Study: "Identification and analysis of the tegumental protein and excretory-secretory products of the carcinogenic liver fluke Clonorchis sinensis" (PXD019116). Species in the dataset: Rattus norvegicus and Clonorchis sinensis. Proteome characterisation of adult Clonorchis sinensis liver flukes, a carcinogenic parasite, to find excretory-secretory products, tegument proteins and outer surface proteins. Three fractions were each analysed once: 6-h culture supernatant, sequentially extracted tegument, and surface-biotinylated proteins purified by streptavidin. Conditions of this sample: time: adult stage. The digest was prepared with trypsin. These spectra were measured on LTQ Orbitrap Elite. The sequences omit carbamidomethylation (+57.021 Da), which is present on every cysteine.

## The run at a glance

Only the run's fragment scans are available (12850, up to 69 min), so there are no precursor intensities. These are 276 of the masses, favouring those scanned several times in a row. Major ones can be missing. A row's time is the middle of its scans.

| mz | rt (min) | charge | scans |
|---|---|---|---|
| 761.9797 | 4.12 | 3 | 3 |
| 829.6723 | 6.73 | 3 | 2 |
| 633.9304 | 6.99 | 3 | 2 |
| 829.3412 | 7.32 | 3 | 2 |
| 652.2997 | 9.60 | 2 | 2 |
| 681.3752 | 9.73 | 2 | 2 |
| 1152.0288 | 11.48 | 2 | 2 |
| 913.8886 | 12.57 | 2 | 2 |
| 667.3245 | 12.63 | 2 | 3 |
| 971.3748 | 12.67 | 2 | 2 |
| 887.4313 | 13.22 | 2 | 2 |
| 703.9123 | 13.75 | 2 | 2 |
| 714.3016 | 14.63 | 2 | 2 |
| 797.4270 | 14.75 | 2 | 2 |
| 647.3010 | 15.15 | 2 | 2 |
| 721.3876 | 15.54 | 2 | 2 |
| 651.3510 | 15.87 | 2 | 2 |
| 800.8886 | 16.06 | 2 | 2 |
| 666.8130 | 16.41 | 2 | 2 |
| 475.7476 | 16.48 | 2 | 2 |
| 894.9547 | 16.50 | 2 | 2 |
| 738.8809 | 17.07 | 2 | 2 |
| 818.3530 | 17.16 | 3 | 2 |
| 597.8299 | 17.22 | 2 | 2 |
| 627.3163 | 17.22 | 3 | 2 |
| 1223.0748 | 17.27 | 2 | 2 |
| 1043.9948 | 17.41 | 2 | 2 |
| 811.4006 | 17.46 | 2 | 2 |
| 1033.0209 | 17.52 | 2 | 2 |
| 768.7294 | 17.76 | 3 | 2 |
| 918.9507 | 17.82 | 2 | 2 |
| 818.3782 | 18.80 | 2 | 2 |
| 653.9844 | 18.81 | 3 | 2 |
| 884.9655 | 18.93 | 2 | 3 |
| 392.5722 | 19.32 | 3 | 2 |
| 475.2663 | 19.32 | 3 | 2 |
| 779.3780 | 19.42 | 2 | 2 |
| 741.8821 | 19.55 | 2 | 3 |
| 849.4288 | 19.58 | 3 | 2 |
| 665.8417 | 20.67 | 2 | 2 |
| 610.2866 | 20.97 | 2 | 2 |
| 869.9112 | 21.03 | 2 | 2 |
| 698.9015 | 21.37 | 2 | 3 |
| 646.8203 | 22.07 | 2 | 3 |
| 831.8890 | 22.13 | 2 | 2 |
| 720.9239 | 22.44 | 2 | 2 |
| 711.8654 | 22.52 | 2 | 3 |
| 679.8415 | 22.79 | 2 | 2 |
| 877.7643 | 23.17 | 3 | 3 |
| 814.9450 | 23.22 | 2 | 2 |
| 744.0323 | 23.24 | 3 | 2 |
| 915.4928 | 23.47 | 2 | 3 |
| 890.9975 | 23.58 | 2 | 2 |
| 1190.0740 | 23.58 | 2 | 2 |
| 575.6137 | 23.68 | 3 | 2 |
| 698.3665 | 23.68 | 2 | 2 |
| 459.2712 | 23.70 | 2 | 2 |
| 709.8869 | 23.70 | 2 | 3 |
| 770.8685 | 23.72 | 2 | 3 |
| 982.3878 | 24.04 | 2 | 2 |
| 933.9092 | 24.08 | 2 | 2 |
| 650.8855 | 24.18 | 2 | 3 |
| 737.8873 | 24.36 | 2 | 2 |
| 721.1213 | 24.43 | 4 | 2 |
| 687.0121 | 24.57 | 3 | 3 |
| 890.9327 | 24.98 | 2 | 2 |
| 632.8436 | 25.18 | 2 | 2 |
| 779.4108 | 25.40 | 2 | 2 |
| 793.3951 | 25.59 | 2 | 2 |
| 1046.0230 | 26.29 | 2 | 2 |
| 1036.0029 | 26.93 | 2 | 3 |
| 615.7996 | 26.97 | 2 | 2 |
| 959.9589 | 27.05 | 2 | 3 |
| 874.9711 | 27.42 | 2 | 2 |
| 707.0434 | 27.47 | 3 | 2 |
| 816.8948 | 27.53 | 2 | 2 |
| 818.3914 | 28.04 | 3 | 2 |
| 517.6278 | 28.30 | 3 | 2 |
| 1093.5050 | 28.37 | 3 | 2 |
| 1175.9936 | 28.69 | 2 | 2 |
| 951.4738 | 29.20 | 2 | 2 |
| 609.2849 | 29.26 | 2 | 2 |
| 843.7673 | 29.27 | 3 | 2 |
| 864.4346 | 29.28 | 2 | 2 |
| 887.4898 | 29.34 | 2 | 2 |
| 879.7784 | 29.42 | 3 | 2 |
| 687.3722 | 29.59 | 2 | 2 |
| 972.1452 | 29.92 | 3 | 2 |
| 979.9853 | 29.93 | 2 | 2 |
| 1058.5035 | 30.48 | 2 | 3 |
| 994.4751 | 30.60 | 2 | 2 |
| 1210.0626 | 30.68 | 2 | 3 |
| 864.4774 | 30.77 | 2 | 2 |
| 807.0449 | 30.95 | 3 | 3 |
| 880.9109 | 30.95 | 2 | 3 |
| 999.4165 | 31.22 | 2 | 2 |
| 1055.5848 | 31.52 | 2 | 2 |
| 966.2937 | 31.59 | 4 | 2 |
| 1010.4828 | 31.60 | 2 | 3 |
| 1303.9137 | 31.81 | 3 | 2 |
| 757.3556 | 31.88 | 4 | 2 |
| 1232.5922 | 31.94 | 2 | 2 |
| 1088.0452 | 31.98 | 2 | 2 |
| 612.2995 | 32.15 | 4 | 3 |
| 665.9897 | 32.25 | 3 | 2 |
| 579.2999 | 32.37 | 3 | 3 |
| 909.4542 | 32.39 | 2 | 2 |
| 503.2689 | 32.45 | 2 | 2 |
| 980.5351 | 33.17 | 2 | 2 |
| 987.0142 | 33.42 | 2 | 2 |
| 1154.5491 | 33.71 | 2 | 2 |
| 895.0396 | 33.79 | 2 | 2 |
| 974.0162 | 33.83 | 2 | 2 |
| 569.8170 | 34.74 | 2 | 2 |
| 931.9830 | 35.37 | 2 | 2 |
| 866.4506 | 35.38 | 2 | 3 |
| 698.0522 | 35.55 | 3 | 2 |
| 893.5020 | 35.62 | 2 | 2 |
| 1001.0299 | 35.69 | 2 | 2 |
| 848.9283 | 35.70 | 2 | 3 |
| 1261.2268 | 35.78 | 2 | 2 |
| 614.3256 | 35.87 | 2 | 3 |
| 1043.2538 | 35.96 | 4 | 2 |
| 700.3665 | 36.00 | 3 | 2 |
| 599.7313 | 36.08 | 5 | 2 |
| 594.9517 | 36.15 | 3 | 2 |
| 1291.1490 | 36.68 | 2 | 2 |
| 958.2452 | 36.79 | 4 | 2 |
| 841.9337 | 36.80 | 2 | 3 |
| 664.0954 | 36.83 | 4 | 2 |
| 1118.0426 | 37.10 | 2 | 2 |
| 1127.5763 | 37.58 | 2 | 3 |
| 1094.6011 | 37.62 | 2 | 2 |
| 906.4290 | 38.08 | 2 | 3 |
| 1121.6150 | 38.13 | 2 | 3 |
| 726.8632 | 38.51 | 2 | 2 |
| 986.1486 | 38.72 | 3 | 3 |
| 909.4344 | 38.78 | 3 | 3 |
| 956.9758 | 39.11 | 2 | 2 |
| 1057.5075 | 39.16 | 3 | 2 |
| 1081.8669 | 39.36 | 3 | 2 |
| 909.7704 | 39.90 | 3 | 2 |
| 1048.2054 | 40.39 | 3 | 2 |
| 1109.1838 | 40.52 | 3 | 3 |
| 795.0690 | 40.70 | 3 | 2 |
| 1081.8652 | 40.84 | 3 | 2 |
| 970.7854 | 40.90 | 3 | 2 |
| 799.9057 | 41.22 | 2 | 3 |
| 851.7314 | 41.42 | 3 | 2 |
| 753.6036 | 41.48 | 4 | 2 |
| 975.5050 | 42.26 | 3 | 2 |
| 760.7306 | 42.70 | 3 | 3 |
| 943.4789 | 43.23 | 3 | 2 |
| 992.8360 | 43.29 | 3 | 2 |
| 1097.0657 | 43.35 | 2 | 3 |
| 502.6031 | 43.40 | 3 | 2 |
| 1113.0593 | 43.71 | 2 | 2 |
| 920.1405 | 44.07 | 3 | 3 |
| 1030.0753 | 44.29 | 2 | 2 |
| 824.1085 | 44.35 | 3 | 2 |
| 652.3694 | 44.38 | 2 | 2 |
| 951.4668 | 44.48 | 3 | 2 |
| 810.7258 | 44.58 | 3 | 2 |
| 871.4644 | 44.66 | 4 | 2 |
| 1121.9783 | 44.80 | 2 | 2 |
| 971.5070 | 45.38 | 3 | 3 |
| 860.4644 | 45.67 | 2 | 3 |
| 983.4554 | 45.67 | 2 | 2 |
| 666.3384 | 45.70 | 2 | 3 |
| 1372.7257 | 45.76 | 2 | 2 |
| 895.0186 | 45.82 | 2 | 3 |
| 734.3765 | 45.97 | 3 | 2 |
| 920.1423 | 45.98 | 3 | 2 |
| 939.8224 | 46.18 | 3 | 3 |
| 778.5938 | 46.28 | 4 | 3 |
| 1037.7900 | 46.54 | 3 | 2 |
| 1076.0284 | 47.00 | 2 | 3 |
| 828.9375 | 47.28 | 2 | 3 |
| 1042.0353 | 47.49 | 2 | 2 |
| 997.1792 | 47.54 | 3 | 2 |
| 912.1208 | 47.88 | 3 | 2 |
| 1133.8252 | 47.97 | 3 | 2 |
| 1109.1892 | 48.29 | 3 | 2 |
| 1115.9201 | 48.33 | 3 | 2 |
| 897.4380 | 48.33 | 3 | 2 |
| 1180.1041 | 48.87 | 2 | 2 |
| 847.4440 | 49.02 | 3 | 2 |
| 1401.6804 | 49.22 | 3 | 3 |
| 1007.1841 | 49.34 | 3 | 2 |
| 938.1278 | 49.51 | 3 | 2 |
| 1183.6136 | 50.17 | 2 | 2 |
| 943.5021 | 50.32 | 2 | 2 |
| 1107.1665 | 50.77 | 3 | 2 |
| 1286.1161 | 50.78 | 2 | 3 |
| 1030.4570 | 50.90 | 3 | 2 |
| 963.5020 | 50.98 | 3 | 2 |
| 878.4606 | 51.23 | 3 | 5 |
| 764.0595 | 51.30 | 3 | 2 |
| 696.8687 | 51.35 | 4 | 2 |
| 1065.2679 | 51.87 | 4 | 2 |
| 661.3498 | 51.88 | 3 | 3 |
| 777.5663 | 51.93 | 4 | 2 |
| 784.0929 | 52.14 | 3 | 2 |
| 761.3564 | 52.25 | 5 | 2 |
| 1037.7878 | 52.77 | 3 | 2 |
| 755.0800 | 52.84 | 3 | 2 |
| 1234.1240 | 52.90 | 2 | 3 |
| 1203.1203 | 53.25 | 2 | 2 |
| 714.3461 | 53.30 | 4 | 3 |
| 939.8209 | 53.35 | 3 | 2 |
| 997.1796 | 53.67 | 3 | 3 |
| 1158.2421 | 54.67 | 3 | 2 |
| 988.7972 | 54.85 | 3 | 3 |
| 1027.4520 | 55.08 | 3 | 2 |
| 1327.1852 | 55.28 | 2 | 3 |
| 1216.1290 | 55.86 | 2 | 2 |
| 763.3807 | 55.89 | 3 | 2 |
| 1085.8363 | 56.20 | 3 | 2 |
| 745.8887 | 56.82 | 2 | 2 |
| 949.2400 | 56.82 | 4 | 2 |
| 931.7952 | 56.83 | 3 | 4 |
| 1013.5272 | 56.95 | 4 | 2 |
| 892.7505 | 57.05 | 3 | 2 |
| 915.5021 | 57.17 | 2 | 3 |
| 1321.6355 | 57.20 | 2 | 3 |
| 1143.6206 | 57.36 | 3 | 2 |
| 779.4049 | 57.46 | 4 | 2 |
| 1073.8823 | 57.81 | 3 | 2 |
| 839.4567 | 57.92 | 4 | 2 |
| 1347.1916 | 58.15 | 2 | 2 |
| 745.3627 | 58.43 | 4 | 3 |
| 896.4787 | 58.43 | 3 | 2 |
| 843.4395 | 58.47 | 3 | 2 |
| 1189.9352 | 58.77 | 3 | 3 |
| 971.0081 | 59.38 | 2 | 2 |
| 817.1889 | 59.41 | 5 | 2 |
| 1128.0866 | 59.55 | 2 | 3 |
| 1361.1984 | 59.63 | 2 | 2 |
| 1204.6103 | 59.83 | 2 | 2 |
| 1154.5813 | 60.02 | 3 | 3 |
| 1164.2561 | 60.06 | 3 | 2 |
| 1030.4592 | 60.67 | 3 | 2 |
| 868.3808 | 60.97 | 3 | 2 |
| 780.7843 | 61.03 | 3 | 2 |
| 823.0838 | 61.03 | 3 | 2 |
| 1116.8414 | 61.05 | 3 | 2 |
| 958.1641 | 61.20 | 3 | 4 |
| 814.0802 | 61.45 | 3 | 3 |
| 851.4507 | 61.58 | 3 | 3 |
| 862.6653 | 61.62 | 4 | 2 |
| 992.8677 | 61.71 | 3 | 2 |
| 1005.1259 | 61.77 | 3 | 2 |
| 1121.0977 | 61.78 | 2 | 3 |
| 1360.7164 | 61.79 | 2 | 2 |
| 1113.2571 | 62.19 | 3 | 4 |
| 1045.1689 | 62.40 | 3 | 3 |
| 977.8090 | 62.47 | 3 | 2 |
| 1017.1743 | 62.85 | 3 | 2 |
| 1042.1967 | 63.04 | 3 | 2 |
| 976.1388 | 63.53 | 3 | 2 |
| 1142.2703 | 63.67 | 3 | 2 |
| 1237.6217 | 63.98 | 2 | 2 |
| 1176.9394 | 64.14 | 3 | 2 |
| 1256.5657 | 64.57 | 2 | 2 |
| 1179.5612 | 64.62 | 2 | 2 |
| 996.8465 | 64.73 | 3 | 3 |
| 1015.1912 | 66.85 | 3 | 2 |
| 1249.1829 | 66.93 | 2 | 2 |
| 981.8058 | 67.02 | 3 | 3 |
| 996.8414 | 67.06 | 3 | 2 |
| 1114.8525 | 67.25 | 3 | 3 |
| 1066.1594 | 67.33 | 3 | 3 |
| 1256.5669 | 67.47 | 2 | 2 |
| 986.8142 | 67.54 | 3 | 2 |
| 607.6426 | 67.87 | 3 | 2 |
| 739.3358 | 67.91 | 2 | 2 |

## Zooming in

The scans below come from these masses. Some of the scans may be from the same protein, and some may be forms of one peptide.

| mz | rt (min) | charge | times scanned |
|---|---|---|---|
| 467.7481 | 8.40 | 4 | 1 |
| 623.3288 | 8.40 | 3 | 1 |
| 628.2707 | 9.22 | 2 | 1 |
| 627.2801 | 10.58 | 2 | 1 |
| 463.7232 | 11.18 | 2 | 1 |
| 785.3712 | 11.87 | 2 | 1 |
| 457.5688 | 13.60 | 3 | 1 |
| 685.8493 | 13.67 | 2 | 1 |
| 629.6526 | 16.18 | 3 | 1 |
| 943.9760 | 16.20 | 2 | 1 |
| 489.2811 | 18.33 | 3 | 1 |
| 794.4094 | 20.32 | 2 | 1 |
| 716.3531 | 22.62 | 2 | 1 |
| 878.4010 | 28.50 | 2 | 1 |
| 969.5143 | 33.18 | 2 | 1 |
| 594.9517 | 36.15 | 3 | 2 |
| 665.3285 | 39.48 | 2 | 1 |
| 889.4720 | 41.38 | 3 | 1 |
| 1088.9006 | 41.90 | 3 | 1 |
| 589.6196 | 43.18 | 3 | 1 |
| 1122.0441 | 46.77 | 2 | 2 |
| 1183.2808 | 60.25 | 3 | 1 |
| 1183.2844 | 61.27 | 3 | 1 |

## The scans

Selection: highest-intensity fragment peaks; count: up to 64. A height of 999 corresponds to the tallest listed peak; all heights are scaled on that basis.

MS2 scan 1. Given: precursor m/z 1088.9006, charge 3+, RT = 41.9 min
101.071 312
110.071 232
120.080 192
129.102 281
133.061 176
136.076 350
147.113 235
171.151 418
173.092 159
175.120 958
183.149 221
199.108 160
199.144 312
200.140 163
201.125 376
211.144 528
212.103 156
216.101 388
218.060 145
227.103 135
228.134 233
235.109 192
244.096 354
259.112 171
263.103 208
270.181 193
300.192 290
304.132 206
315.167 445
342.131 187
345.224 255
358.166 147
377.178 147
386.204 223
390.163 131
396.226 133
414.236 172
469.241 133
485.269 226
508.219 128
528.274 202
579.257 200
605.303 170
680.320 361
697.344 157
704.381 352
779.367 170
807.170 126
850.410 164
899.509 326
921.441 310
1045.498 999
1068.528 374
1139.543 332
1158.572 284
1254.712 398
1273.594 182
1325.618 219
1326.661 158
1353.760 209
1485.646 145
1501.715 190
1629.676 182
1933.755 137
Suggested sequence: VVSQVAVPNKELDDGNVNLDIPEDVMEAVR
Confidence in the match: highly likely
Assigned peaks: 175.120 = y1; 345.224 = y3; 605.303 = y5; 704.381 = y6; 1045.498 = y9; 1158.572 = y10; 1273.594 = y11; 199.144 = b2; 414.236 = b4; 396.226 = b4-H2O; 171.151 = a2; 270.181 = VAV internal; 315.167 = VSQ internal; 342.131 = PED internal; 386.204 = SQVA internal; 469.241 = PNKE internal; 485.269 = NKEL internal; 101.071 = imm(Q)

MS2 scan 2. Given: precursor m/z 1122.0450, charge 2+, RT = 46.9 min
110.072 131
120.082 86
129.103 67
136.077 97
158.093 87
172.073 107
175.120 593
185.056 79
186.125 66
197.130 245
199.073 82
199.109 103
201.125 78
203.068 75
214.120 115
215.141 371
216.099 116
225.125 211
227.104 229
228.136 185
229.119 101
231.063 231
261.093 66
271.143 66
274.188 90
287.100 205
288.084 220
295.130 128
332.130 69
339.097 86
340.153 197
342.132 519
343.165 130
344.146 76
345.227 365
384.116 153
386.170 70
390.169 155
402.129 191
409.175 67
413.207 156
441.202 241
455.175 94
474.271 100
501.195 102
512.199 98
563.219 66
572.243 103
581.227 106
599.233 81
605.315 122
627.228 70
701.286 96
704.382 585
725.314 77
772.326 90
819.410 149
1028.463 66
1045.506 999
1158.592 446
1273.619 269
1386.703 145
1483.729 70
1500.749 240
Compared with scan 1, the neutral mass is about 1021.60 Da lighter. Shared peaks include scan 1's y1, y3, y5, y6, y9, y10 and y11.
Suggested sequence: ELDDGNVNLDIPEDVMEAVR
Confidence in the match: almost certain
Assigned peaks: 175.120 = y1; 274.188 = y2; 345.227 = y3; 474.271 = y4; 605.315 = y5; 704.382 = y6; 819.410 = y7; 1045.506 = y9; 1158.592 = y10; 1273.619 = y11; 1386.703 = y12; 1500.749 = y13; 158.093 = y1-NH3; 1483.729 = y13-NH3; 225.125 = b2-H2O; 340.153 = b3-H2O; 512.199 = b5-H2O; 627.228 = b6-NH3; 725.314 = b7-H2O; 215.141 = a2; 172.073 = GN internal; 186.125 = NV-CO internal; 199.109 = PE-CO internal; 201.125 = LD-CO internal; 203.068 = DD-CO internal; 214.120 = NV internal; 227.104 = PE internal; 228.136 = NL internal; 229.119 = LD internal; 231.063 = DD internal; 261.093 = ME internal; 271.143 = GNV internal; 287.100 = DGN internal; 288.084 = DDG internal; 332.130 = MEA internal; 342.132 = PED internal; 343.165 = NLD internal; 344.146 = LDD internal; 386.170 = DGNV internal; 402.129 = DDGN internal; 441.202 = PEDV internal; 572.243 = PEDVM internal; 701.286 = PEDVME internal

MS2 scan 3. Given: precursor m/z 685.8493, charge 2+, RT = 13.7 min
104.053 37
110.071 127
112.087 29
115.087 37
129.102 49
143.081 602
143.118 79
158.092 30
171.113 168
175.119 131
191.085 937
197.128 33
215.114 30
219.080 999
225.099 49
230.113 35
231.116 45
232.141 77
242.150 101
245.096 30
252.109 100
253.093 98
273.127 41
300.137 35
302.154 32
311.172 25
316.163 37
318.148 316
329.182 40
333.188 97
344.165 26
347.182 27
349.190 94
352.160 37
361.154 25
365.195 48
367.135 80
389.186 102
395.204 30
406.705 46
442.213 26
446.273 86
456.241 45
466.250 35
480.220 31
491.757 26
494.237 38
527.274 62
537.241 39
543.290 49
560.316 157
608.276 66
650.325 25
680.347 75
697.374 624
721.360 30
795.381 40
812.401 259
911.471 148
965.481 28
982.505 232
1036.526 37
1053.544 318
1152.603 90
Suggested sequence: SMVAAVDHNLTGR
Confidence in the match: almost certain
Assigned peaks: 175.119 = y1; 232.141 = y2; 333.188 = y3; 446.273 = y4; 560.316 = y5; 697.374 = y6; 349.190 = y6²⁺; 812.401 = y7; 406.705 = y7²⁺; 911.471 = y8; 456.241 = y8²⁺; 982.505 = y9; 491.757 = y9²⁺; 1053.544 = y10; 527.274 = y10²⁺; 1152.603 = y11; 219.080 = b2; 318.148 = b3; 389.186 = b4; 158.092 = y1-NH3; 215.114 = y2-NH3; 316.163 = y3-NH3; 543.290 = y5-NH3; 680.347 = y6-NH3; 795.381 = y7-NH3; 965.481 = y9-NH3; 1036.526 = y10-NH3; 300.137 = b3-H2O; 442.213 = b5-H2O; 191.085 = a2; 115.087 = AA-CO internal; 143.081 = AA internal; 143.118 = VA-CO internal; 171.113 = VA internal; 225.099 = DH-CO internal; 231.116 = MV internal; 242.150 = VAA internal; 252.109 = HN internal; 253.093 = DH internal; 302.154 = MVA internal; 311.172 = NLT-H2O internal; 329.182 = NLT internal; 352.160 = VDH internal; 365.195 = HNL internal; 367.135 = DHN internal; 480.220 = DHNL internal; 104.053 = imm(M); 110.071 = imm(H); 112.087 = imm(R-NH3)

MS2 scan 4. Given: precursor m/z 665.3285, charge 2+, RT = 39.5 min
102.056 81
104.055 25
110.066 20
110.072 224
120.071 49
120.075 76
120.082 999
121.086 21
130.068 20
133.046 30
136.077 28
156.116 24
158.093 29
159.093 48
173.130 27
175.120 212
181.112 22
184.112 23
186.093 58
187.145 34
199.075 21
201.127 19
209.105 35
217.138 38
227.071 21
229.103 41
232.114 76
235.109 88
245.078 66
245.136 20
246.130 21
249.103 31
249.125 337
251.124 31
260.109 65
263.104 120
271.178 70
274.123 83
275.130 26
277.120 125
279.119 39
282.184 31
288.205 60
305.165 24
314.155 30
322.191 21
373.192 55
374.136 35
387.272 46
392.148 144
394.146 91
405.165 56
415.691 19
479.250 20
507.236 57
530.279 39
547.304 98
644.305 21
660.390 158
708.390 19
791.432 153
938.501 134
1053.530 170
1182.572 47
Suggested sequence: FEDFMLCVIR
Confidence in the match: almost certain
Assigned peaks: 175.120 = y1; 288.205 = y2; 387.272 = y3; 547.304 = y4; 660.390 = y5; 791.432 = y6; 938.501 = y7; 1053.530 = y8; 1182.572 = y9; 277.120 = b2; 392.148 = b3; 158.093 = y1-NH3; 271.178 = y2-NH3; 530.279 = y4-NH3; 374.136 = b3-H2O; 249.125 = a2; 217.138 = ML-CO internal; 232.114 = CV-CO internal; 235.109 = DF-CO internal; 245.078 = ED internal; 245.136 = ML internal; 246.130 = LC-CO internal; 251.124 = FM-CO internal; 260.109 = CV internal; 263.104 = DF internal; 274.123 = LC internal; 279.119 = FM internal; 373.192 = LCV internal; 394.146 = DFM internal; 405.165 = MLC internal; 102.056 = imm(E); 104.055 = imm(M); 120.082 = imm(F); 133.046 = imm(C(cam)); 121.086 = imm(F)+i

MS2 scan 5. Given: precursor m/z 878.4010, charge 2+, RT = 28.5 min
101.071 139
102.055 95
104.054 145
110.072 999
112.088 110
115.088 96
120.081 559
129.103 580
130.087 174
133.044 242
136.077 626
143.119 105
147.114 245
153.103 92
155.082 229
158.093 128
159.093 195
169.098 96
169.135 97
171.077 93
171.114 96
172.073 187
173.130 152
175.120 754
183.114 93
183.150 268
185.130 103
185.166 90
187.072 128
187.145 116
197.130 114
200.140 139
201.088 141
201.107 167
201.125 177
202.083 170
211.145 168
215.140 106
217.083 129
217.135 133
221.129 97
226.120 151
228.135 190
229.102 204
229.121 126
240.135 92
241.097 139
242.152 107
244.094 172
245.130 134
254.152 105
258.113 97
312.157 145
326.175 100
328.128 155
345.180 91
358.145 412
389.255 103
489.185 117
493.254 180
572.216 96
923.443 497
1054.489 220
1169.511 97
Suggested sequence: NGSSLQDMPGFEGFNR
Confidence in the match: highly likely
Assigned peaks: 175.120 = y1; 493.254 = y4; 923.443 = y8; 1054.489 = y9; 1169.511 = y10; 172.073 = b2; 158.093 = y1-NH3; 241.097 = b3-H2O; 328.128 = b4-H2O; 345.180 = GSSL internal; 101.071 = imm(Q); 102.055 = imm(E); 104.054 = imm(M); 112.088 = imm(R-NH3); 120.081 = imm(F)

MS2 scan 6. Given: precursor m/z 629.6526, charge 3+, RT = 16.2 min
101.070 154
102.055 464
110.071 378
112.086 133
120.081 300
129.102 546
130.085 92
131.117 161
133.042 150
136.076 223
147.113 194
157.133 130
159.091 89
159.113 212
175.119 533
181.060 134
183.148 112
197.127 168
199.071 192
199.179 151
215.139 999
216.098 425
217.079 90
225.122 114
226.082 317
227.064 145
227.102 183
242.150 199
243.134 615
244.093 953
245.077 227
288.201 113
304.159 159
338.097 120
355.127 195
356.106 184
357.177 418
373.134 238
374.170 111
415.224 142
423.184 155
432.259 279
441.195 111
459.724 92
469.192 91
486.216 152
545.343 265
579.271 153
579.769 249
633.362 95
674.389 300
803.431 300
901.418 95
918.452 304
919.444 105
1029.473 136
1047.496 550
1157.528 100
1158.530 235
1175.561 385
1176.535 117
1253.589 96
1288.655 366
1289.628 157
Suggested sequence: LENEILQEDEEIKER
Confidence in the match: almost certain
Assigned peaks: 175.119 = y1; 304.159 = y2; 432.259 = y3; 545.343 = y4; 674.389 = y5; 803.431 = y6; 918.452 = y7; 459.724 = y7²⁺; 1047.496 = y8; 1175.561 = y9; 1288.655 = y10; 243.134 = b2; 357.177 = b3; 486.216 = b4; 415.224 = y3-NH3; 901.418 = y7-NH3; 1029.473 = y8-H2O; 1157.528 = y9-H2O; 1158.530 = y9-NH3; 579.271 = y9-H2O²⁺; 579.769 = y9-NH3²⁺; 225.122 = b2-H2O; 469.192 = b4-NH3; 215.139 = a2; 216.098 = EN-CO internal; 226.082 = EN-H2O internal; 227.064 = ED-H2O internal; 242.150 = LQ internal; 244.093 = EN internal; 245.077 = ED internal; 355.127 = ENE-H2O internal; 373.134 = ENE internal; 101.070 = imm(Q); 102.055 = imm(E); 112.086 = imm(R-NH3)

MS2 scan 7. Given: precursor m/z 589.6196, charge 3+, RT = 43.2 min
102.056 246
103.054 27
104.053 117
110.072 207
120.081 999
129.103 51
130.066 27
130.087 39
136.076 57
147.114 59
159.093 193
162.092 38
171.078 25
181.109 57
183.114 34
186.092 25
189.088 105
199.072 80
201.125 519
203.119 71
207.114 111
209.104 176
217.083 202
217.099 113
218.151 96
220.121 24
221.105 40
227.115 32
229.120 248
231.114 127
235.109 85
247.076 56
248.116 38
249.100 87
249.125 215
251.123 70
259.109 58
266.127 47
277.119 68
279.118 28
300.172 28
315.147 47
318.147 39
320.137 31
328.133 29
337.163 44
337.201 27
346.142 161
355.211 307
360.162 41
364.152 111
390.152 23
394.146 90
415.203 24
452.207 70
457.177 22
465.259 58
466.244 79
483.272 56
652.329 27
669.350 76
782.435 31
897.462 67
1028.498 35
Suggested sequence: VEFSEFMDLWQHAK
Confidence in the match: almost certain
Assigned peaks: 147.114 = y1; 218.151 = y2; 355.211 = y3; 483.272 = y4; 669.350 = y5; 782.435 = y6; 897.462 = y7; 1028.498 = y8; 229.120 = b2; 129.103 = y1-H2O; 130.087 = y1-NH3; 337.201 = y3-H2O; 465.259 = y4-H2O; 466.244 = y4-NH3; 652.329 = y5-NH3; 201.125 = a2; 181.109 = HA-CO internal; 189.088 = SE-CO internal; 199.072 = SE-H2O internal; 207.114 = FS-CO internal; 209.104 = HA internal; 217.083 = SE internal; 217.099 = FS-H2O internal; 235.109 = FS internal; 247.076 = MD internal; 249.125 = EF-CO internal; 251.123 = FM-CO internal; 259.109 = EF-H2O internal; 266.127 = QH internal; 277.119 = EF internal; 279.118 = FM internal; 300.172 = LW internal; 315.147 = WQ internal; 337.163 = QHA internal; 346.142 = EFS-H2O internal; 360.162 = MDL internal; 364.152 = EFS internal; 394.146 = FMD internal; 415.203 = DLW internal; 452.207 = WQH internal; 102.056 = imm(E); 104.053 = imm(M); 110.072 = imm(H); 120.081 = imm(F); 159.093 = imm(W)

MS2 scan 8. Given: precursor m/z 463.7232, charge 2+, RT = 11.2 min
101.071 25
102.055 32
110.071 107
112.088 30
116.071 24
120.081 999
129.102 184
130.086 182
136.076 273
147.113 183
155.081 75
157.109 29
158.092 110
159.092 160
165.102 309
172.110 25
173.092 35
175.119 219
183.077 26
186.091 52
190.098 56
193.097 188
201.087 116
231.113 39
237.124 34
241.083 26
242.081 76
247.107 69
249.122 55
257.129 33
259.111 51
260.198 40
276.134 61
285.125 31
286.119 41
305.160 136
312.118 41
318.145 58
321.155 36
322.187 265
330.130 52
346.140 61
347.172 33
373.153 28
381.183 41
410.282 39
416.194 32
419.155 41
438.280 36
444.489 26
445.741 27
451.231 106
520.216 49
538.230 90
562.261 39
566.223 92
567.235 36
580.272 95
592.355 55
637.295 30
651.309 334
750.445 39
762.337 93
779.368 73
Suggested sequence: FQAEEFR
Confidence in the match: almost certain
Assigned peaks: 175.119 = y1; 322.187 = y2; 451.231 = y3; 580.272 = y4; 651.309 = y5; 779.368 = y6; 276.134 = b2; 347.172 = b3; 157.109 = y1-H2O; 158.092 = y1-NH3; 305.160 = y2-NH3; 562.261 = y4-H2O; 762.337 = y6-NH3; 381.183 = y6-H2O²⁺; 259.111 = b2-NH3; 173.092 = AE-CO internal; 183.077 = AE-H2O internal; 201.087 = AE internal; 312.118 = AEE-H2O internal; 330.130 = AEE internal; 101.071 = imm(Q); 102.055 = imm(E); 112.088 = imm(R-NH3); 120.081 = imm(F)

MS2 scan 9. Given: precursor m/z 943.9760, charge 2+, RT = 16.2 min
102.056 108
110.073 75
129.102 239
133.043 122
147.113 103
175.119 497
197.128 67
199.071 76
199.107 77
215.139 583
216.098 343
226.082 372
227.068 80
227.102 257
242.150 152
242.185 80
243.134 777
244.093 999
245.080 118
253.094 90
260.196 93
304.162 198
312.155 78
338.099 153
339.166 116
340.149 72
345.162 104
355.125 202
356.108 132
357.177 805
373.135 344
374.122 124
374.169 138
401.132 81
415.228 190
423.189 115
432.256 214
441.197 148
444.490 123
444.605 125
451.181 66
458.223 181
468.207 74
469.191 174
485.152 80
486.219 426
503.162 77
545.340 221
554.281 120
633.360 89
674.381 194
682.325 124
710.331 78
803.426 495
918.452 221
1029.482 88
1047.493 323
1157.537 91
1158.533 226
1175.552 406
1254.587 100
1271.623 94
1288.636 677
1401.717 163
Same neutral mass as scan 6, in a different charge state and at about the same time. Shared peaks include scan 6's y3, y4, y5, y6, y7, y8, y9 and y10.
Suggested sequence: LENEILQEDEEIKER
Confidence in the match: almost certain
Assigned peaks: 175.119 = y1; 304.162 = y2; 432.256 = y3; 545.340 = y4; 674.381 = y5; 803.426 = y6; 918.452 = y7; 1047.493 = y8; 1175.552 = y9; 1288.636 = y10; 1401.717 = y11; 243.134 = b2; 357.177 = b3; 486.219 = b4; 415.228 = y3-NH3; 1029.482 = y8-H2O; 1157.537 = y9-H2O; 1158.533 = y9-NH3; 339.166 = b3-H2O; 340.149 = b3-NH3; 468.207 = b4-H2O; 469.191 = b4-NH3; 215.139 = a2; 458.223 = a4; 216.098 = EN-CO internal; 226.082 = EN-H2O internal; 242.150 = LQ internal; 242.185 = IK internal; 244.093 = EN internal; 355.125 = ENE-H2O internal; 356.108 = EDE-H2O internal; 373.135 = ENE internal; 374.122 = EDE internal; 503.162 = EDEE internal; 102.056 = imm(E)

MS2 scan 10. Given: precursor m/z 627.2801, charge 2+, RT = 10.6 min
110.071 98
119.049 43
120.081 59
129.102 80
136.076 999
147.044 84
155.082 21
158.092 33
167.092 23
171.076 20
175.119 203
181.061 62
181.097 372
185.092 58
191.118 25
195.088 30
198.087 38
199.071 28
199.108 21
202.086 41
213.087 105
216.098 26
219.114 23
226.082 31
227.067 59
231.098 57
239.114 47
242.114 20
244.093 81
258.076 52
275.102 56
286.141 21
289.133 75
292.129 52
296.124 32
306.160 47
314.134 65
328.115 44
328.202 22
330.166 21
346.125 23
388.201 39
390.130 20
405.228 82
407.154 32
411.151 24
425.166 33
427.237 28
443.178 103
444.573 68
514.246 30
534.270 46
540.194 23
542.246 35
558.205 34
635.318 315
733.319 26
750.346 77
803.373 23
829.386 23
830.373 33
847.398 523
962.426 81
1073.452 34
Suggested sequence: YQDPDTEVMR
Confidence in the match: almost certain
Assigned peaks: 175.119 = y1; 306.160 = y2; 405.228 = y3; 534.270 = y4; 635.318 = y5; 750.346 = y6; 847.398 = y7; 962.426 = y8; 292.129 = b2; 407.154 = b3; 158.092 = y1-NH3; 289.133 = y2-NH3; 388.201 = y3-NH3; 733.319 = y6-NH3; 829.386 = y7-H2O; 830.373 = y7-NH3; 1073.452 = y9-NH3; 275.102 = b2-NH3; 390.130 = b3-NH3; 185.092 = DP-CO internal; 213.087 = DP internal; 216.098 = QD-CO internal; 231.098 = TE internal; 244.093 = QD internal; 296.124 = PDT-H2O internal; 314.134 = PDT internal; 328.115 = DPD internal; 330.166 = TEV internal; 346.125 = DTE internal; 443.178 = PDTE internal; 542.246 = PDTEV internal; 136.076 = imm(Y)

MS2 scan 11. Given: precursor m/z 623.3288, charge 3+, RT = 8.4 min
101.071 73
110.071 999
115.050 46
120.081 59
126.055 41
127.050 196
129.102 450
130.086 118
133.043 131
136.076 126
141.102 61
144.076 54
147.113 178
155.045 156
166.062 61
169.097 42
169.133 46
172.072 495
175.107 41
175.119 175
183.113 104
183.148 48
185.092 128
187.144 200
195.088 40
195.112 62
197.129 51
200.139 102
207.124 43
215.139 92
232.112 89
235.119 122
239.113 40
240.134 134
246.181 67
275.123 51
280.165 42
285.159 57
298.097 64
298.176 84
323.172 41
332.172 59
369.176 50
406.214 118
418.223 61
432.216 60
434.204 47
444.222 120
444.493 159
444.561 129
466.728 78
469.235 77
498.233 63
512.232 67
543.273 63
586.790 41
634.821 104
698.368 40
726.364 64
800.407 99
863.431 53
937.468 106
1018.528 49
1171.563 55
Suggested sequence: GNLTTLPPHHGTVHCVK
Confidence in the match: almost certain
Assigned peaks: 147.113 = y1; 246.181 = y2; 406.214 = y3; 543.273 = y4; 800.407 = y7; 937.468 = y8; 469.235 = y8²⁺; 1171.563 = y10; 634.821 = y11²⁺; 172.072 = b2; 285.159 = b3; 129.102 = y1-H2O; 130.086 = y1-NH3; 726.364 = y6-NH3; 155.045 = b2-NH3; 369.176 = b4-NH3; 144.076 = a2; 187.144 = LT-CO internal; 195.088 = HG internal; 195.112 = PP internal; 197.129 = LT-H2O internal; 207.124 = PH-CO internal; 215.139 = LT internal; 235.119 = PH internal; 275.123 = HH internal; 298.097 = HC internal; 332.172 = PPH internal; 110.071 = imm(H); 133.043 = imm(C(cam))

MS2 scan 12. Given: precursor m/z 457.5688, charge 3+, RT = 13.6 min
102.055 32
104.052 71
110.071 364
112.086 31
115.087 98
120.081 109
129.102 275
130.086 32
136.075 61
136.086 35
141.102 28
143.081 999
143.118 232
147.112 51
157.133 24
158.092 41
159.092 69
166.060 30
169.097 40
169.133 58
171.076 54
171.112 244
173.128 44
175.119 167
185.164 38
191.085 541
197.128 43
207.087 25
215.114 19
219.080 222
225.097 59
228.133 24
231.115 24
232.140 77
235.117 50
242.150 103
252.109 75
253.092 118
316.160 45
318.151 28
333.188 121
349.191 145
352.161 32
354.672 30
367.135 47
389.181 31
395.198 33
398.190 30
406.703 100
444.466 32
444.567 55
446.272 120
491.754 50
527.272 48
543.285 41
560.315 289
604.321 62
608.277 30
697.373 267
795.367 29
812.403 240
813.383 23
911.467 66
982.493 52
Same neutral mass as scan 3, in a different charge state and at about the same time. Recurring here: scan 3's y6, y6²⁺, y7, y7²⁺, y8, y9, y9²⁺ and y10²⁺.
Suggested sequence: SMVAAVDHNLTGR
Confidence in the match: almost certain
Assigned peaks: 175.119 = y1; 232.140 = y2; 333.188 = y3; 446.272 = y4; 560.315 = y5; 697.373 = y6; 349.191 = y6²⁺; 812.403 = y7; 406.703 = y7²⁺; 911.467 = y8; 982.493 = y9; 491.754 = y9²⁺; 527.272 = y10²⁺; 219.080 = b2; 318.151 = b3; 389.181 = b4; 158.092 = y1-NH3; 215.114 = y2-NH3; 316.160 = y3-NH3; 543.285 = y5-NH3; 795.367 = y7-NH3; 398.190 = y7-NH3²⁺; 191.085 = a2; 115.087 = AA-CO internal; 143.081 = AA internal; 143.118 = VA-CO internal; 171.112 = VA internal; 225.097 = DH-CO internal; 228.133 = NL internal; 231.115 = MV internal; 242.150 = VAA internal; 252.109 = HN internal; 253.092 = DH internal; 352.161 = VDH internal; 367.135 = DHN internal; 104.052 = imm(M); 110.071 = imm(H); 112.086 = imm(R-NH3)

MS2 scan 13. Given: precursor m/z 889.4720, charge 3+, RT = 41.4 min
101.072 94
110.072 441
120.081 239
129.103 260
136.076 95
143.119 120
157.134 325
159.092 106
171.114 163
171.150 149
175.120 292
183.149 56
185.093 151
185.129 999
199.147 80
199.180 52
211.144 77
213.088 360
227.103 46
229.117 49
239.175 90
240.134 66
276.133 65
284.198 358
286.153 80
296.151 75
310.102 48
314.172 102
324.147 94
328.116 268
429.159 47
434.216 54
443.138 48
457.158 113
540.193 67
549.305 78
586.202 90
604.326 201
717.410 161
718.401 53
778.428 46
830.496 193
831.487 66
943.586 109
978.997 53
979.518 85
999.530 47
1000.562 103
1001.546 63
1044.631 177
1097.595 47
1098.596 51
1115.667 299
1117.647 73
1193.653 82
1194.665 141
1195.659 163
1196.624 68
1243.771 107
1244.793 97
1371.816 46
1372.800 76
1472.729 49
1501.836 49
Suggested sequence: IAVVDPDPDDEEQKATIIIGLMQR
Confidence in the match: almost certain
Assigned peaks: 175.120 = y1; 434.216 = y3; 604.326 = y5; 717.410 = y6; 830.496 = y7; 943.586 = y8; 1044.631 = y9; 1115.667 = y10; 1243.771 = y11; 1371.816 = y12; 185.129 = b2; 284.198 = b3; 286.153 = y2-NH3; 157.134 = a2; 143.119 = AV-CO internal; 171.114 = AV internal; 171.150 = VV-CO internal; 185.093 = DP-CO internal; 199.147 = VV internal; 213.088 = DP internal; 314.172 = VVD internal; 328.116 = DPD internal; 457.158 = PDDE internal; 540.193 = PDPDD internal; 586.202 = PDDEE internal; 101.072 = imm(Q)

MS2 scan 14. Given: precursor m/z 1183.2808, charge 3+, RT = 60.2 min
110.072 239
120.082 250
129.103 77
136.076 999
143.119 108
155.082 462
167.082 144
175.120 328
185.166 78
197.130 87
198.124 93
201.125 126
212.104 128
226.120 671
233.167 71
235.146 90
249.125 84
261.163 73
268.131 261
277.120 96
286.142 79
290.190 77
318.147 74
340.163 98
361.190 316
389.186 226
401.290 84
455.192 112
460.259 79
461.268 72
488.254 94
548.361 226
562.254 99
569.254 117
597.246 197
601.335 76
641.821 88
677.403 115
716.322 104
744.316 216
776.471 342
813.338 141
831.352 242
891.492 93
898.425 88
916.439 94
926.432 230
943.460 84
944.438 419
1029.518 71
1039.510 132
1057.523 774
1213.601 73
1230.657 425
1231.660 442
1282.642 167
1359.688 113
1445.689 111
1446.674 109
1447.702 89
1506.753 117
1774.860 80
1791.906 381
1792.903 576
Suggested sequence: EVCAHFSLLPGAYVIVPSTFEPNQDVEFILR
Confidence in the match: almost certain
Assigned peaks: 175.120 = y1; 401.290 = y3; 548.361 = y4; 677.403 = y5; 776.471 = y6; 891.492 = y7; 1230.657 = y10; 1359.688 = y11; 1506.753 = y12; 1791.906 = y15; 597.246 = b5; 744.316 = b6; 831.352 = b7; 944.438 = b8; 1057.523 = b9; 1282.642 = b12; 641.821 = b12²⁺; 1445.689 = b13; 1774.860 = y15-NH3; 813.338 = b7-H2O; 926.432 = b8-H2O; 1039.510 = b9-H2O; 201.125 = a2; 569.254 = a5; 716.322 = a6; 916.439 = a8; 155.082 = PG internal; 197.130 = VP internal; 212.104 = PN internal; 226.120 = PGA internal; 233.167 = FI-CO internal; 249.125 = TF internal; 261.163 = FI internal; 268.131 = PST-H2O internal; 277.120 = FE internal; 286.142 = PST internal; 340.163 = PNQ internal; 389.186 = PGAY internal; 455.192 = PNQD internal; 488.254 = PGAYV internal; 562.254 = PSTFE internal; 601.335 = PGAYVI internal; 110.072 = imm(H); 120.082 = imm(F); 136.076 = imm(Y); 1231.660 = y10+i; 1792.903 = y15+i

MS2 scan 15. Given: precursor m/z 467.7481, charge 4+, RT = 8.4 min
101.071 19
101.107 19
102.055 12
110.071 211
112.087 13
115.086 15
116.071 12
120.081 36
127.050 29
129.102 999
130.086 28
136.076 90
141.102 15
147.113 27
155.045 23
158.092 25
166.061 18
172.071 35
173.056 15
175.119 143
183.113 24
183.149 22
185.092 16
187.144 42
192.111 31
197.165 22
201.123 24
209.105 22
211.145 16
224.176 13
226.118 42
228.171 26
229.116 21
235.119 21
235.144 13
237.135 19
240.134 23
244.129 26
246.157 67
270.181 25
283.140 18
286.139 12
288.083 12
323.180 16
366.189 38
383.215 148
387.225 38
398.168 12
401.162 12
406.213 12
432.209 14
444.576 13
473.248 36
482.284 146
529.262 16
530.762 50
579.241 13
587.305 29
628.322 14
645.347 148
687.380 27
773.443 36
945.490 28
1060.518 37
Suggested sequence: no confident match

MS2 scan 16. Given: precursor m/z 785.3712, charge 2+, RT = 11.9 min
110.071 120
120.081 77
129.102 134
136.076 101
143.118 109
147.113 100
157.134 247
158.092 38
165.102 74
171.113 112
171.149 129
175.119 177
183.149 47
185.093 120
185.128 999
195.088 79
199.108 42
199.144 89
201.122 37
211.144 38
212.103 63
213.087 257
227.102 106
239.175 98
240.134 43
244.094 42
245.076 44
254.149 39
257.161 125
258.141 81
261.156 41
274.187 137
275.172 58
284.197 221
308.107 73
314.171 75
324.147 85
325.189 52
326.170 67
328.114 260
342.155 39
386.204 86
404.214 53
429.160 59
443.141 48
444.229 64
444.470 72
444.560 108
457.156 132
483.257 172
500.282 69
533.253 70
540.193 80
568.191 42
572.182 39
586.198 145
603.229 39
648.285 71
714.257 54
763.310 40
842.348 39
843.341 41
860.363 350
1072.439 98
Suggested sequence: IAVVDPDPDDEEQK
Confidence in the match: almost certain
Assigned peaks: 147.113 = y1; 275.172 = y2; 404.214 = y3; 533.253 = y4; 648.285 = y5; 763.310 = y6; 860.363 = y7; 1072.439 = y9; 185.128 = b2; 284.197 = b3; 129.102 = y1-H2O; 257.161 = y2-H2O; 258.141 = y2-NH3; 386.204 = y3-H2O; 842.348 = y7-H2O; 843.341 = y7-NH3; 157.134 = a2; 314.171 = VVD internal; 328.114 = DPD internal; 443.141 = DPDD internal; 457.156 = PDDE internal; 540.193 = PDPDD internal; 586.198 = PDDEE internal; 714.257 = PDDEEQ internal

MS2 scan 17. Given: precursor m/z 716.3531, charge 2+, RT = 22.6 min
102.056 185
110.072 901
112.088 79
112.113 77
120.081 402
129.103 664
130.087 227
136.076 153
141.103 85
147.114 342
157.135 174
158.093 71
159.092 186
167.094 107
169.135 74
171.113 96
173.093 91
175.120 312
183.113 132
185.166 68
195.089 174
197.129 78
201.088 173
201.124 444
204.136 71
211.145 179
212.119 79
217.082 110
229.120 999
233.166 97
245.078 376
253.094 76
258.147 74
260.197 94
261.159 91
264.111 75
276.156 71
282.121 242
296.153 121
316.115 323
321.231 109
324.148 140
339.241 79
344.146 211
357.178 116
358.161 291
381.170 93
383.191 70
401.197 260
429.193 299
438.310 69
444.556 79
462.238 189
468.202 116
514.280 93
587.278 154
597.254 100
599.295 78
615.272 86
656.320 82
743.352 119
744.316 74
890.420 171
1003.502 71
Suggested sequence: LDEAIFSGHWEK
Confidence in the match: almost certain
Assigned peaks: 147.114 = y1; 276.156 = y2; 462.238 = y3; 599.295 = y4; 656.320 = y5; 743.352 = y6; 890.420 = y7; 1003.502 = y8; 229.120 = b2; 358.161 = b3; 129.103 = y1-H2O; 130.087 = y1-NH3; 258.147 = y2-H2O; 201.124 = a2; 167.094 = GH-CO internal; 173.093 = EA-CO internal; 195.089 = GH internal; 201.088 = EA internal; 217.082 = DE-CO internal; 233.166 = IF-CO internal; 245.078 = DE internal; 261.159 = IF internal; 264.111 = SGH-H2O internal; 282.121 = SGH internal; 296.153 = HW-CO internal; 316.115 = DEA internal; 324.148 = HW internal; 381.170 = GHW internal; 429.193 = FSGH internal; 468.202 = SGHW internal; 102.056 = imm(E); 110.072 = imm(H); 120.081 = imm(F); 159.092 = imm(W)

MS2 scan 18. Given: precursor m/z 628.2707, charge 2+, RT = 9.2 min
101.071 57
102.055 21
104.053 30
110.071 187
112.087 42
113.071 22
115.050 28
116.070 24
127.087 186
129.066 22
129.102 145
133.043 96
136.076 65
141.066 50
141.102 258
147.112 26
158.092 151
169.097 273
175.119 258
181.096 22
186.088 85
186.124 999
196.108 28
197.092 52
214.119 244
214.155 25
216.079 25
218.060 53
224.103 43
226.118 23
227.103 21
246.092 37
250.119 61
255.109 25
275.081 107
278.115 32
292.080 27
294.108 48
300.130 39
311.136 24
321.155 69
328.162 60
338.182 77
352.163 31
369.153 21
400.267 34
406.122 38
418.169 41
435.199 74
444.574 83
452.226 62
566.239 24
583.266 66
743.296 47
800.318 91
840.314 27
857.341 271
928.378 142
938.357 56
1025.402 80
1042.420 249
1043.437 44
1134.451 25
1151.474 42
Suggested sequence: NVNAGGCMNYR
Confidence in the match: almost certain
Assigned peaks: 175.119 = y1; 338.182 = y2; 452.226 = y3; 583.266 = y4; 743.296 = y5; 800.318 = y6; 857.341 = y7; 928.378 = y8; 1042.420 = y9; 214.119 = b2; 328.162 = b3; 158.092 = y1-NH3; 321.155 = y2-NH3; 435.199 = y3-NH3; 566.239 = y4-NH3; 840.314 = y7-NH3; 1025.402 = y9-NH3; 196.108 = b2-H2O; 197.092 = b2-NH3; 311.136 = b3-NH3; 186.124 = a2; 101.071 = AG-CO internal; 115.050 = GG internal; 129.066 = AG internal; 186.088 = NA internal; 218.060 = GC internal; 246.092 = MN internal; 250.119 = NY-CO internal; 275.081 = GGC internal; 278.115 = NY internal; 292.080 = CM internal; 300.130 = NAGG internal; 406.122 = CMN internal; 104.053 = imm(M); 112.087 = imm(R-NH3); 133.043 = imm(C(cam)); 136.076 = imm(Y)

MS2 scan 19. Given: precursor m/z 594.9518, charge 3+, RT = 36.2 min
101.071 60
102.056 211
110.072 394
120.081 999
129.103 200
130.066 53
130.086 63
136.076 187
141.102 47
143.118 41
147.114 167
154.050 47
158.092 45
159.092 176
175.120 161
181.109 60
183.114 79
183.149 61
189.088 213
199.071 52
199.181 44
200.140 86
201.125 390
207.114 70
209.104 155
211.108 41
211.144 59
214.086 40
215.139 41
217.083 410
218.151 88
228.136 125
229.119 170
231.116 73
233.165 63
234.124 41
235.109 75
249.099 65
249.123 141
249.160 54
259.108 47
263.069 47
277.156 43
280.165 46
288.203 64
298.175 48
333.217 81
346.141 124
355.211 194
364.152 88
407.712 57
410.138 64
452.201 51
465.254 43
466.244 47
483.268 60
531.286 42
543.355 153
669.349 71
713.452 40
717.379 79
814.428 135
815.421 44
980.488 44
Against scan 7, the neutral mass is about 16.00 Da heavier. Recurring here: that scan's b2, y1, y2, y3, y4 and y5.
Suggested sequence: VEFSEFM(ox)DLWQHAK
Confidence in the match: highly likely
Assigned peaks: 147.114 = y1; 218.151 = y2; 355.211 = y3; 483.268 = y4; 669.349 = y5; 229.119 = b2; 129.103 = y1-H2O; 130.086 = y1-NH3; 200.140 = y2-H2O; 466.244 = y4-NH3; 211.108 = b2-H2O; 201.125 = a2; 346.141 = EFS-H2O internal; 364.152 = EFS internal; 410.138 = FM(ox)D internal; 101.071 = imm(Q); 102.056 = imm(E); 110.072 = imm(H); 120.081 = imm(F); 159.092 = imm(W)

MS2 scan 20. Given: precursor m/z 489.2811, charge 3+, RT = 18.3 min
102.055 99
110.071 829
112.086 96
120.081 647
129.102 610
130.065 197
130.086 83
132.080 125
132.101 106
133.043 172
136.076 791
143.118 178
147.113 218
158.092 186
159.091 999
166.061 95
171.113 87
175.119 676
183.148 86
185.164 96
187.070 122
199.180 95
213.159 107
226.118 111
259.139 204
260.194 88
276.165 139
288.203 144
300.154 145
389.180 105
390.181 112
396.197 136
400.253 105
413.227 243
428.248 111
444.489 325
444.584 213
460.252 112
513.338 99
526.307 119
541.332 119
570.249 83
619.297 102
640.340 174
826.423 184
Suggested sequence: KGELLVWNLHTR
Confidence in the match: almost certain
Assigned peaks: 175.119 = y1; 276.165 = y2; 413.227 = y3; 526.307 = y4; 640.340 = y5; 826.423 = y6; 428.248 = b4; 541.332 = b5; 158.092 = y1-NH3; 259.139 = y2-NH3; 396.197 = y3-NH3; 400.253 = a4; 513.338 = a5; 185.164 = LV-CO internal; 187.070 = GE internal; 213.159 = LV internal; 300.154 = GEL internal; 102.055 = imm(E); 110.071 = imm(H); 112.086 = imm(R-NH3); 159.091 = imm(W)

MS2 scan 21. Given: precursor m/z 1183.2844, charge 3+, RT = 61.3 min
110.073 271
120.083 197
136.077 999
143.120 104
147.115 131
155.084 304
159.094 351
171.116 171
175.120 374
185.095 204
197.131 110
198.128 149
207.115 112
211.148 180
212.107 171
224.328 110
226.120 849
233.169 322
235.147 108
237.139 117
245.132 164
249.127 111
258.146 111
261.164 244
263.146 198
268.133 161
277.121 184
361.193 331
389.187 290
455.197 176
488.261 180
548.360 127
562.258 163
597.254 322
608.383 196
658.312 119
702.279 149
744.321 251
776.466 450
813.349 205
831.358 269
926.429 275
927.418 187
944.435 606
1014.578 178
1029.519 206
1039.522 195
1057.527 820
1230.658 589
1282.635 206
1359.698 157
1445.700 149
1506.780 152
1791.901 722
Same precursor as scan 14. Shared peaks include that scan's b13, y1, y4, y6, y10, y11, y12 and y15.
Suggested sequence: EVCAHFSLLPGAYVIVPSTFEPNQDVEFILR
Confidence in the match: highly likely
Assigned peaks: 175.120 = y1; 548.360 = y4; 776.466 = y6; 1230.658 = y10; 1359.698 = y11; 1506.780 = y12; 1791.901 = y15; 597.254 = b5; 744.321 = b6; 831.358 = b7; 944.435 = b8; 1057.527 = b9; 1282.635 = b12; 1445.700 = b13; 813.349 = b7-H2O; 926.429 = b8-H2O; 1039.522 = b9-H2O; 155.084 = PG internal; 185.095 = PS internal; 197.131 = VP internal; 226.120 = PGA internal; 233.169 = FI-CO internal; 249.127 = TF internal; 261.164 = FI internal; 277.121 = FE internal; 389.187 = PGAY internal; 562.258 = PSTFE internal; 110.073 = imm(H); 120.083 = imm(F); 136.077 = imm(Y)

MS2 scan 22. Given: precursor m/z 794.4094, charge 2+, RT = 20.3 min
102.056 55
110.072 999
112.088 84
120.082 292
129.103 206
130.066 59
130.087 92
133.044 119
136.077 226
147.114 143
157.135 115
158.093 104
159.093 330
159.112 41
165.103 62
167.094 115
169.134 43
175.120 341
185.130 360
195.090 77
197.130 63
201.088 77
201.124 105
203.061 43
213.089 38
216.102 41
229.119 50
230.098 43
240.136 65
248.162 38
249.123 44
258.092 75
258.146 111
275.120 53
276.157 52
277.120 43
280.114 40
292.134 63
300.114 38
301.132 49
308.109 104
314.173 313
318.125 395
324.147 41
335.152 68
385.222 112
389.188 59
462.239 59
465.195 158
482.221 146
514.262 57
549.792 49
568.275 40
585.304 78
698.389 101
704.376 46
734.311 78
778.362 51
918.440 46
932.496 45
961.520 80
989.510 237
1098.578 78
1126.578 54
Relative to scan 17, the neutral mass is about 156.11 Da heavier. Recurring here: that scan's y1, y2 and y3. Shifted by that mass: that scan's b2 to 385.222 (b3 here), b3 to 514.262 (b4 here).
Suggested sequence: RLDEAIFSGHWEK
Confidence in the match: almost certain
Assigned peaks: 147.114 = y1; 276.157 = y2; 462.239 = y3; 385.222 = b3; 514.262 = b4; 585.304 = b5; 698.389 = b6; 932.496 = b8; 989.510 = b9; 1126.578 = b10; 129.103 = y1-H2O; 130.087 = y1-NH3; 258.146 = y2-H2O; 568.275 = b5-NH3; 961.520 = a9; 1098.578 = a10; 292.134 = FSG internal; 314.173 = EAI internal; 102.056 = imm(E); 110.072 = imm(H); 112.088 = imm(R-NH3); 120.082 = imm(F); 159.093 = imm(W)

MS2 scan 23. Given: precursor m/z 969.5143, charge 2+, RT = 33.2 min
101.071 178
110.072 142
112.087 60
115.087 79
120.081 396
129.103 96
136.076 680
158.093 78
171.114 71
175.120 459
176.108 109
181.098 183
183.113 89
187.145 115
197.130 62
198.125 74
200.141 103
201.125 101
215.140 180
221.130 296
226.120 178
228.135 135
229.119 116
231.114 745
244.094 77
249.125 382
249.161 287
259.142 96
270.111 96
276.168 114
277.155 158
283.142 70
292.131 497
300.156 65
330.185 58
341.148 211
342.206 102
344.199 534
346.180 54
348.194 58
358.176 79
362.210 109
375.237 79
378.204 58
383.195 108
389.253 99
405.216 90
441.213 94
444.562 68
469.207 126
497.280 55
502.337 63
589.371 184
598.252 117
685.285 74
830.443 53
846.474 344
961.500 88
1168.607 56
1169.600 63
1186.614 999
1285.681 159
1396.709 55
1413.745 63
Suggested sequence: FTLYQVPQDQESLLTR
Confidence in the match: almost certain
Assigned peaks: 175.120 = y1; 276.168 = y2; 389.253 = y3; 502.337 = y4; 589.371 = y5; 846.474 = y7; 961.500 = y8; 1186.614 = y10; 1285.681 = y11; 1413.745 = y12; 249.125 = b2; 362.210 = b3; 158.093 = y1-NH3; 259.142 = y2-NH3; 1168.607 = y10-H2O; 1396.709 = y12-NH3; 231.114 = b2-H2O; 344.199 = b3-H2O; 221.130 = a2; 183.113 = SL-H2O internal; 187.145 = TL-CO internal; 197.130 = VP internal; 198.125 = PQ-CO internal; 200.141 = QV-CO internal; 201.125 = SL internal; 215.140 = TL internal; 226.120 = PQ internal; 228.135 = QV internal; 244.094 = QD internal; 249.161 = LY-CO internal; 277.155 = LY internal; 292.131 = YQ internal; 341.148 = PQD internal; 378.204 = TLY internal; 405.216 = LYQ internal; 469.207 = PQDQ internal; 598.252 = PQDQE internal; 685.285 = PQDQES internal; 101.071 = imm(Q); 112.087 = imm(R-NH3); 120.081 = imm(F); 136.076 = imm(Y)

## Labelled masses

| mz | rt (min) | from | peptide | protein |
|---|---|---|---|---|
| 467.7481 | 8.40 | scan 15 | unknown | - |
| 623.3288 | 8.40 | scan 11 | GNLTTLPPHHGTVHCVK | Neurexin-3, variant 2 (A0A8T1LT49) |
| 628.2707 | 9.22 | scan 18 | NVNAGGCMNYR | Calpain, variant 2 (A0A8T1MXU0) |
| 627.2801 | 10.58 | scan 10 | YQDPDTEVMR | Calpain, variant 2 (A0A8T1MXU0) |
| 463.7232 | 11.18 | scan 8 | FQAEEFR | Calpain, variant 2 (A0A8T1MXU0) |
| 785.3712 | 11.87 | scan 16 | IAVVDPDPDDEEQK | Calpain, variant 2 (A0A8T1MXU0) |
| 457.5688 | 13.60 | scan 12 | SMVAAVDHNLTGR | Calpain, variant 2 (A0A8T1MXU0) |
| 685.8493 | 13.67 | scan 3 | SMVAAVDHNLTGR | Calpain, variant 2 (A0A8T1MXU0) |
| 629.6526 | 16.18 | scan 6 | LENEILQEDEEIKER | Calpain, variant 2 (A0A8T1MXU0) |
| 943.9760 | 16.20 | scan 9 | LENEILQEDEEIKER | Calpain, variant 2 (A0A8T1MXU0) |
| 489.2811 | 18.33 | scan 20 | KGELLVWNLHTR | Neurexin-3, variant 2 (A0A8T1LT49) |
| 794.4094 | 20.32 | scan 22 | RLDEAIFSGHWEK | Calpain, variant 2 (A0A8T1MXU0) |
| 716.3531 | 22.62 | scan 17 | LDEAIFSGHWEK | Calpain, variant 2 (A0A8T1MXU0) |
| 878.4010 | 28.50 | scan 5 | NGSSLQDMPGFEGFNR | Calpain, variant 2 (A0A8T1MXU0) |
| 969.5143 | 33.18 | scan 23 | FTLYQVPQDQESLLTR | Calpain, variant 2 (A0A8T1MXU0) |
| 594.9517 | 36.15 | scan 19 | VEFSEFM(ox)DLWQHAK | Calpain, variant 2 (A0A8T1MXU0) |
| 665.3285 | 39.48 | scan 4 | FEDFMLCVIR | Calpain, variant 2 (A0A8T1MXU0) |
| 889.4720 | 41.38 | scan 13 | IAVVDPDPDDEEQKATIIIGLMQR | Calpain, variant 2 (A0A8T1MXU0) |
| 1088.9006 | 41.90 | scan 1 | VVSQVAVPNKELDDGNVNLDIPEDVMEAVR | Calpain, variant 2 (A0A8T1MXU0) |
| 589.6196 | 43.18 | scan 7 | VEFSEFMDLWQHAK | Calpain, variant 2 (A0A8T1MXU0) |
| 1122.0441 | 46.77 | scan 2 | ELDDGNVNLDIPEDVMEAVR | Calpain, variant 2 (A0A8T1MXU0) |
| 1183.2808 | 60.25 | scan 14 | EVCAHFSLLPGAYVIVPSTFEPNQDVEFILR | Calpain, variant 2 (A0A8T1MXU0) |
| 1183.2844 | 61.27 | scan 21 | EVCAHFSLLPGAYVIVPSTFEPNQDVEFILR | Calpain, variant 2 (A0A8T1MXU0) |

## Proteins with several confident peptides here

- Scans 1, 2, 3, 4, 5, 6, 7, 8, 9, 10, 12, 13, 14, 16, 17, 18, 19, 21, 22 and 23: 16 peptides of Calpain, variant 2 (CSKR_111156, A0A8T1MXU0). These scans cover residues 422-445, 456-479, 494-509, 528-603, 625-640, 645-671, 688-694 and 716-735 of its 768 residues.
- Scans 11 and 20: 2 peptides of Neurexin-3, variant 2 (CSKR_105655, A0A8T1LT49). These scans cover residues 2487-2498 and 2513-2529 of its 2659 residues.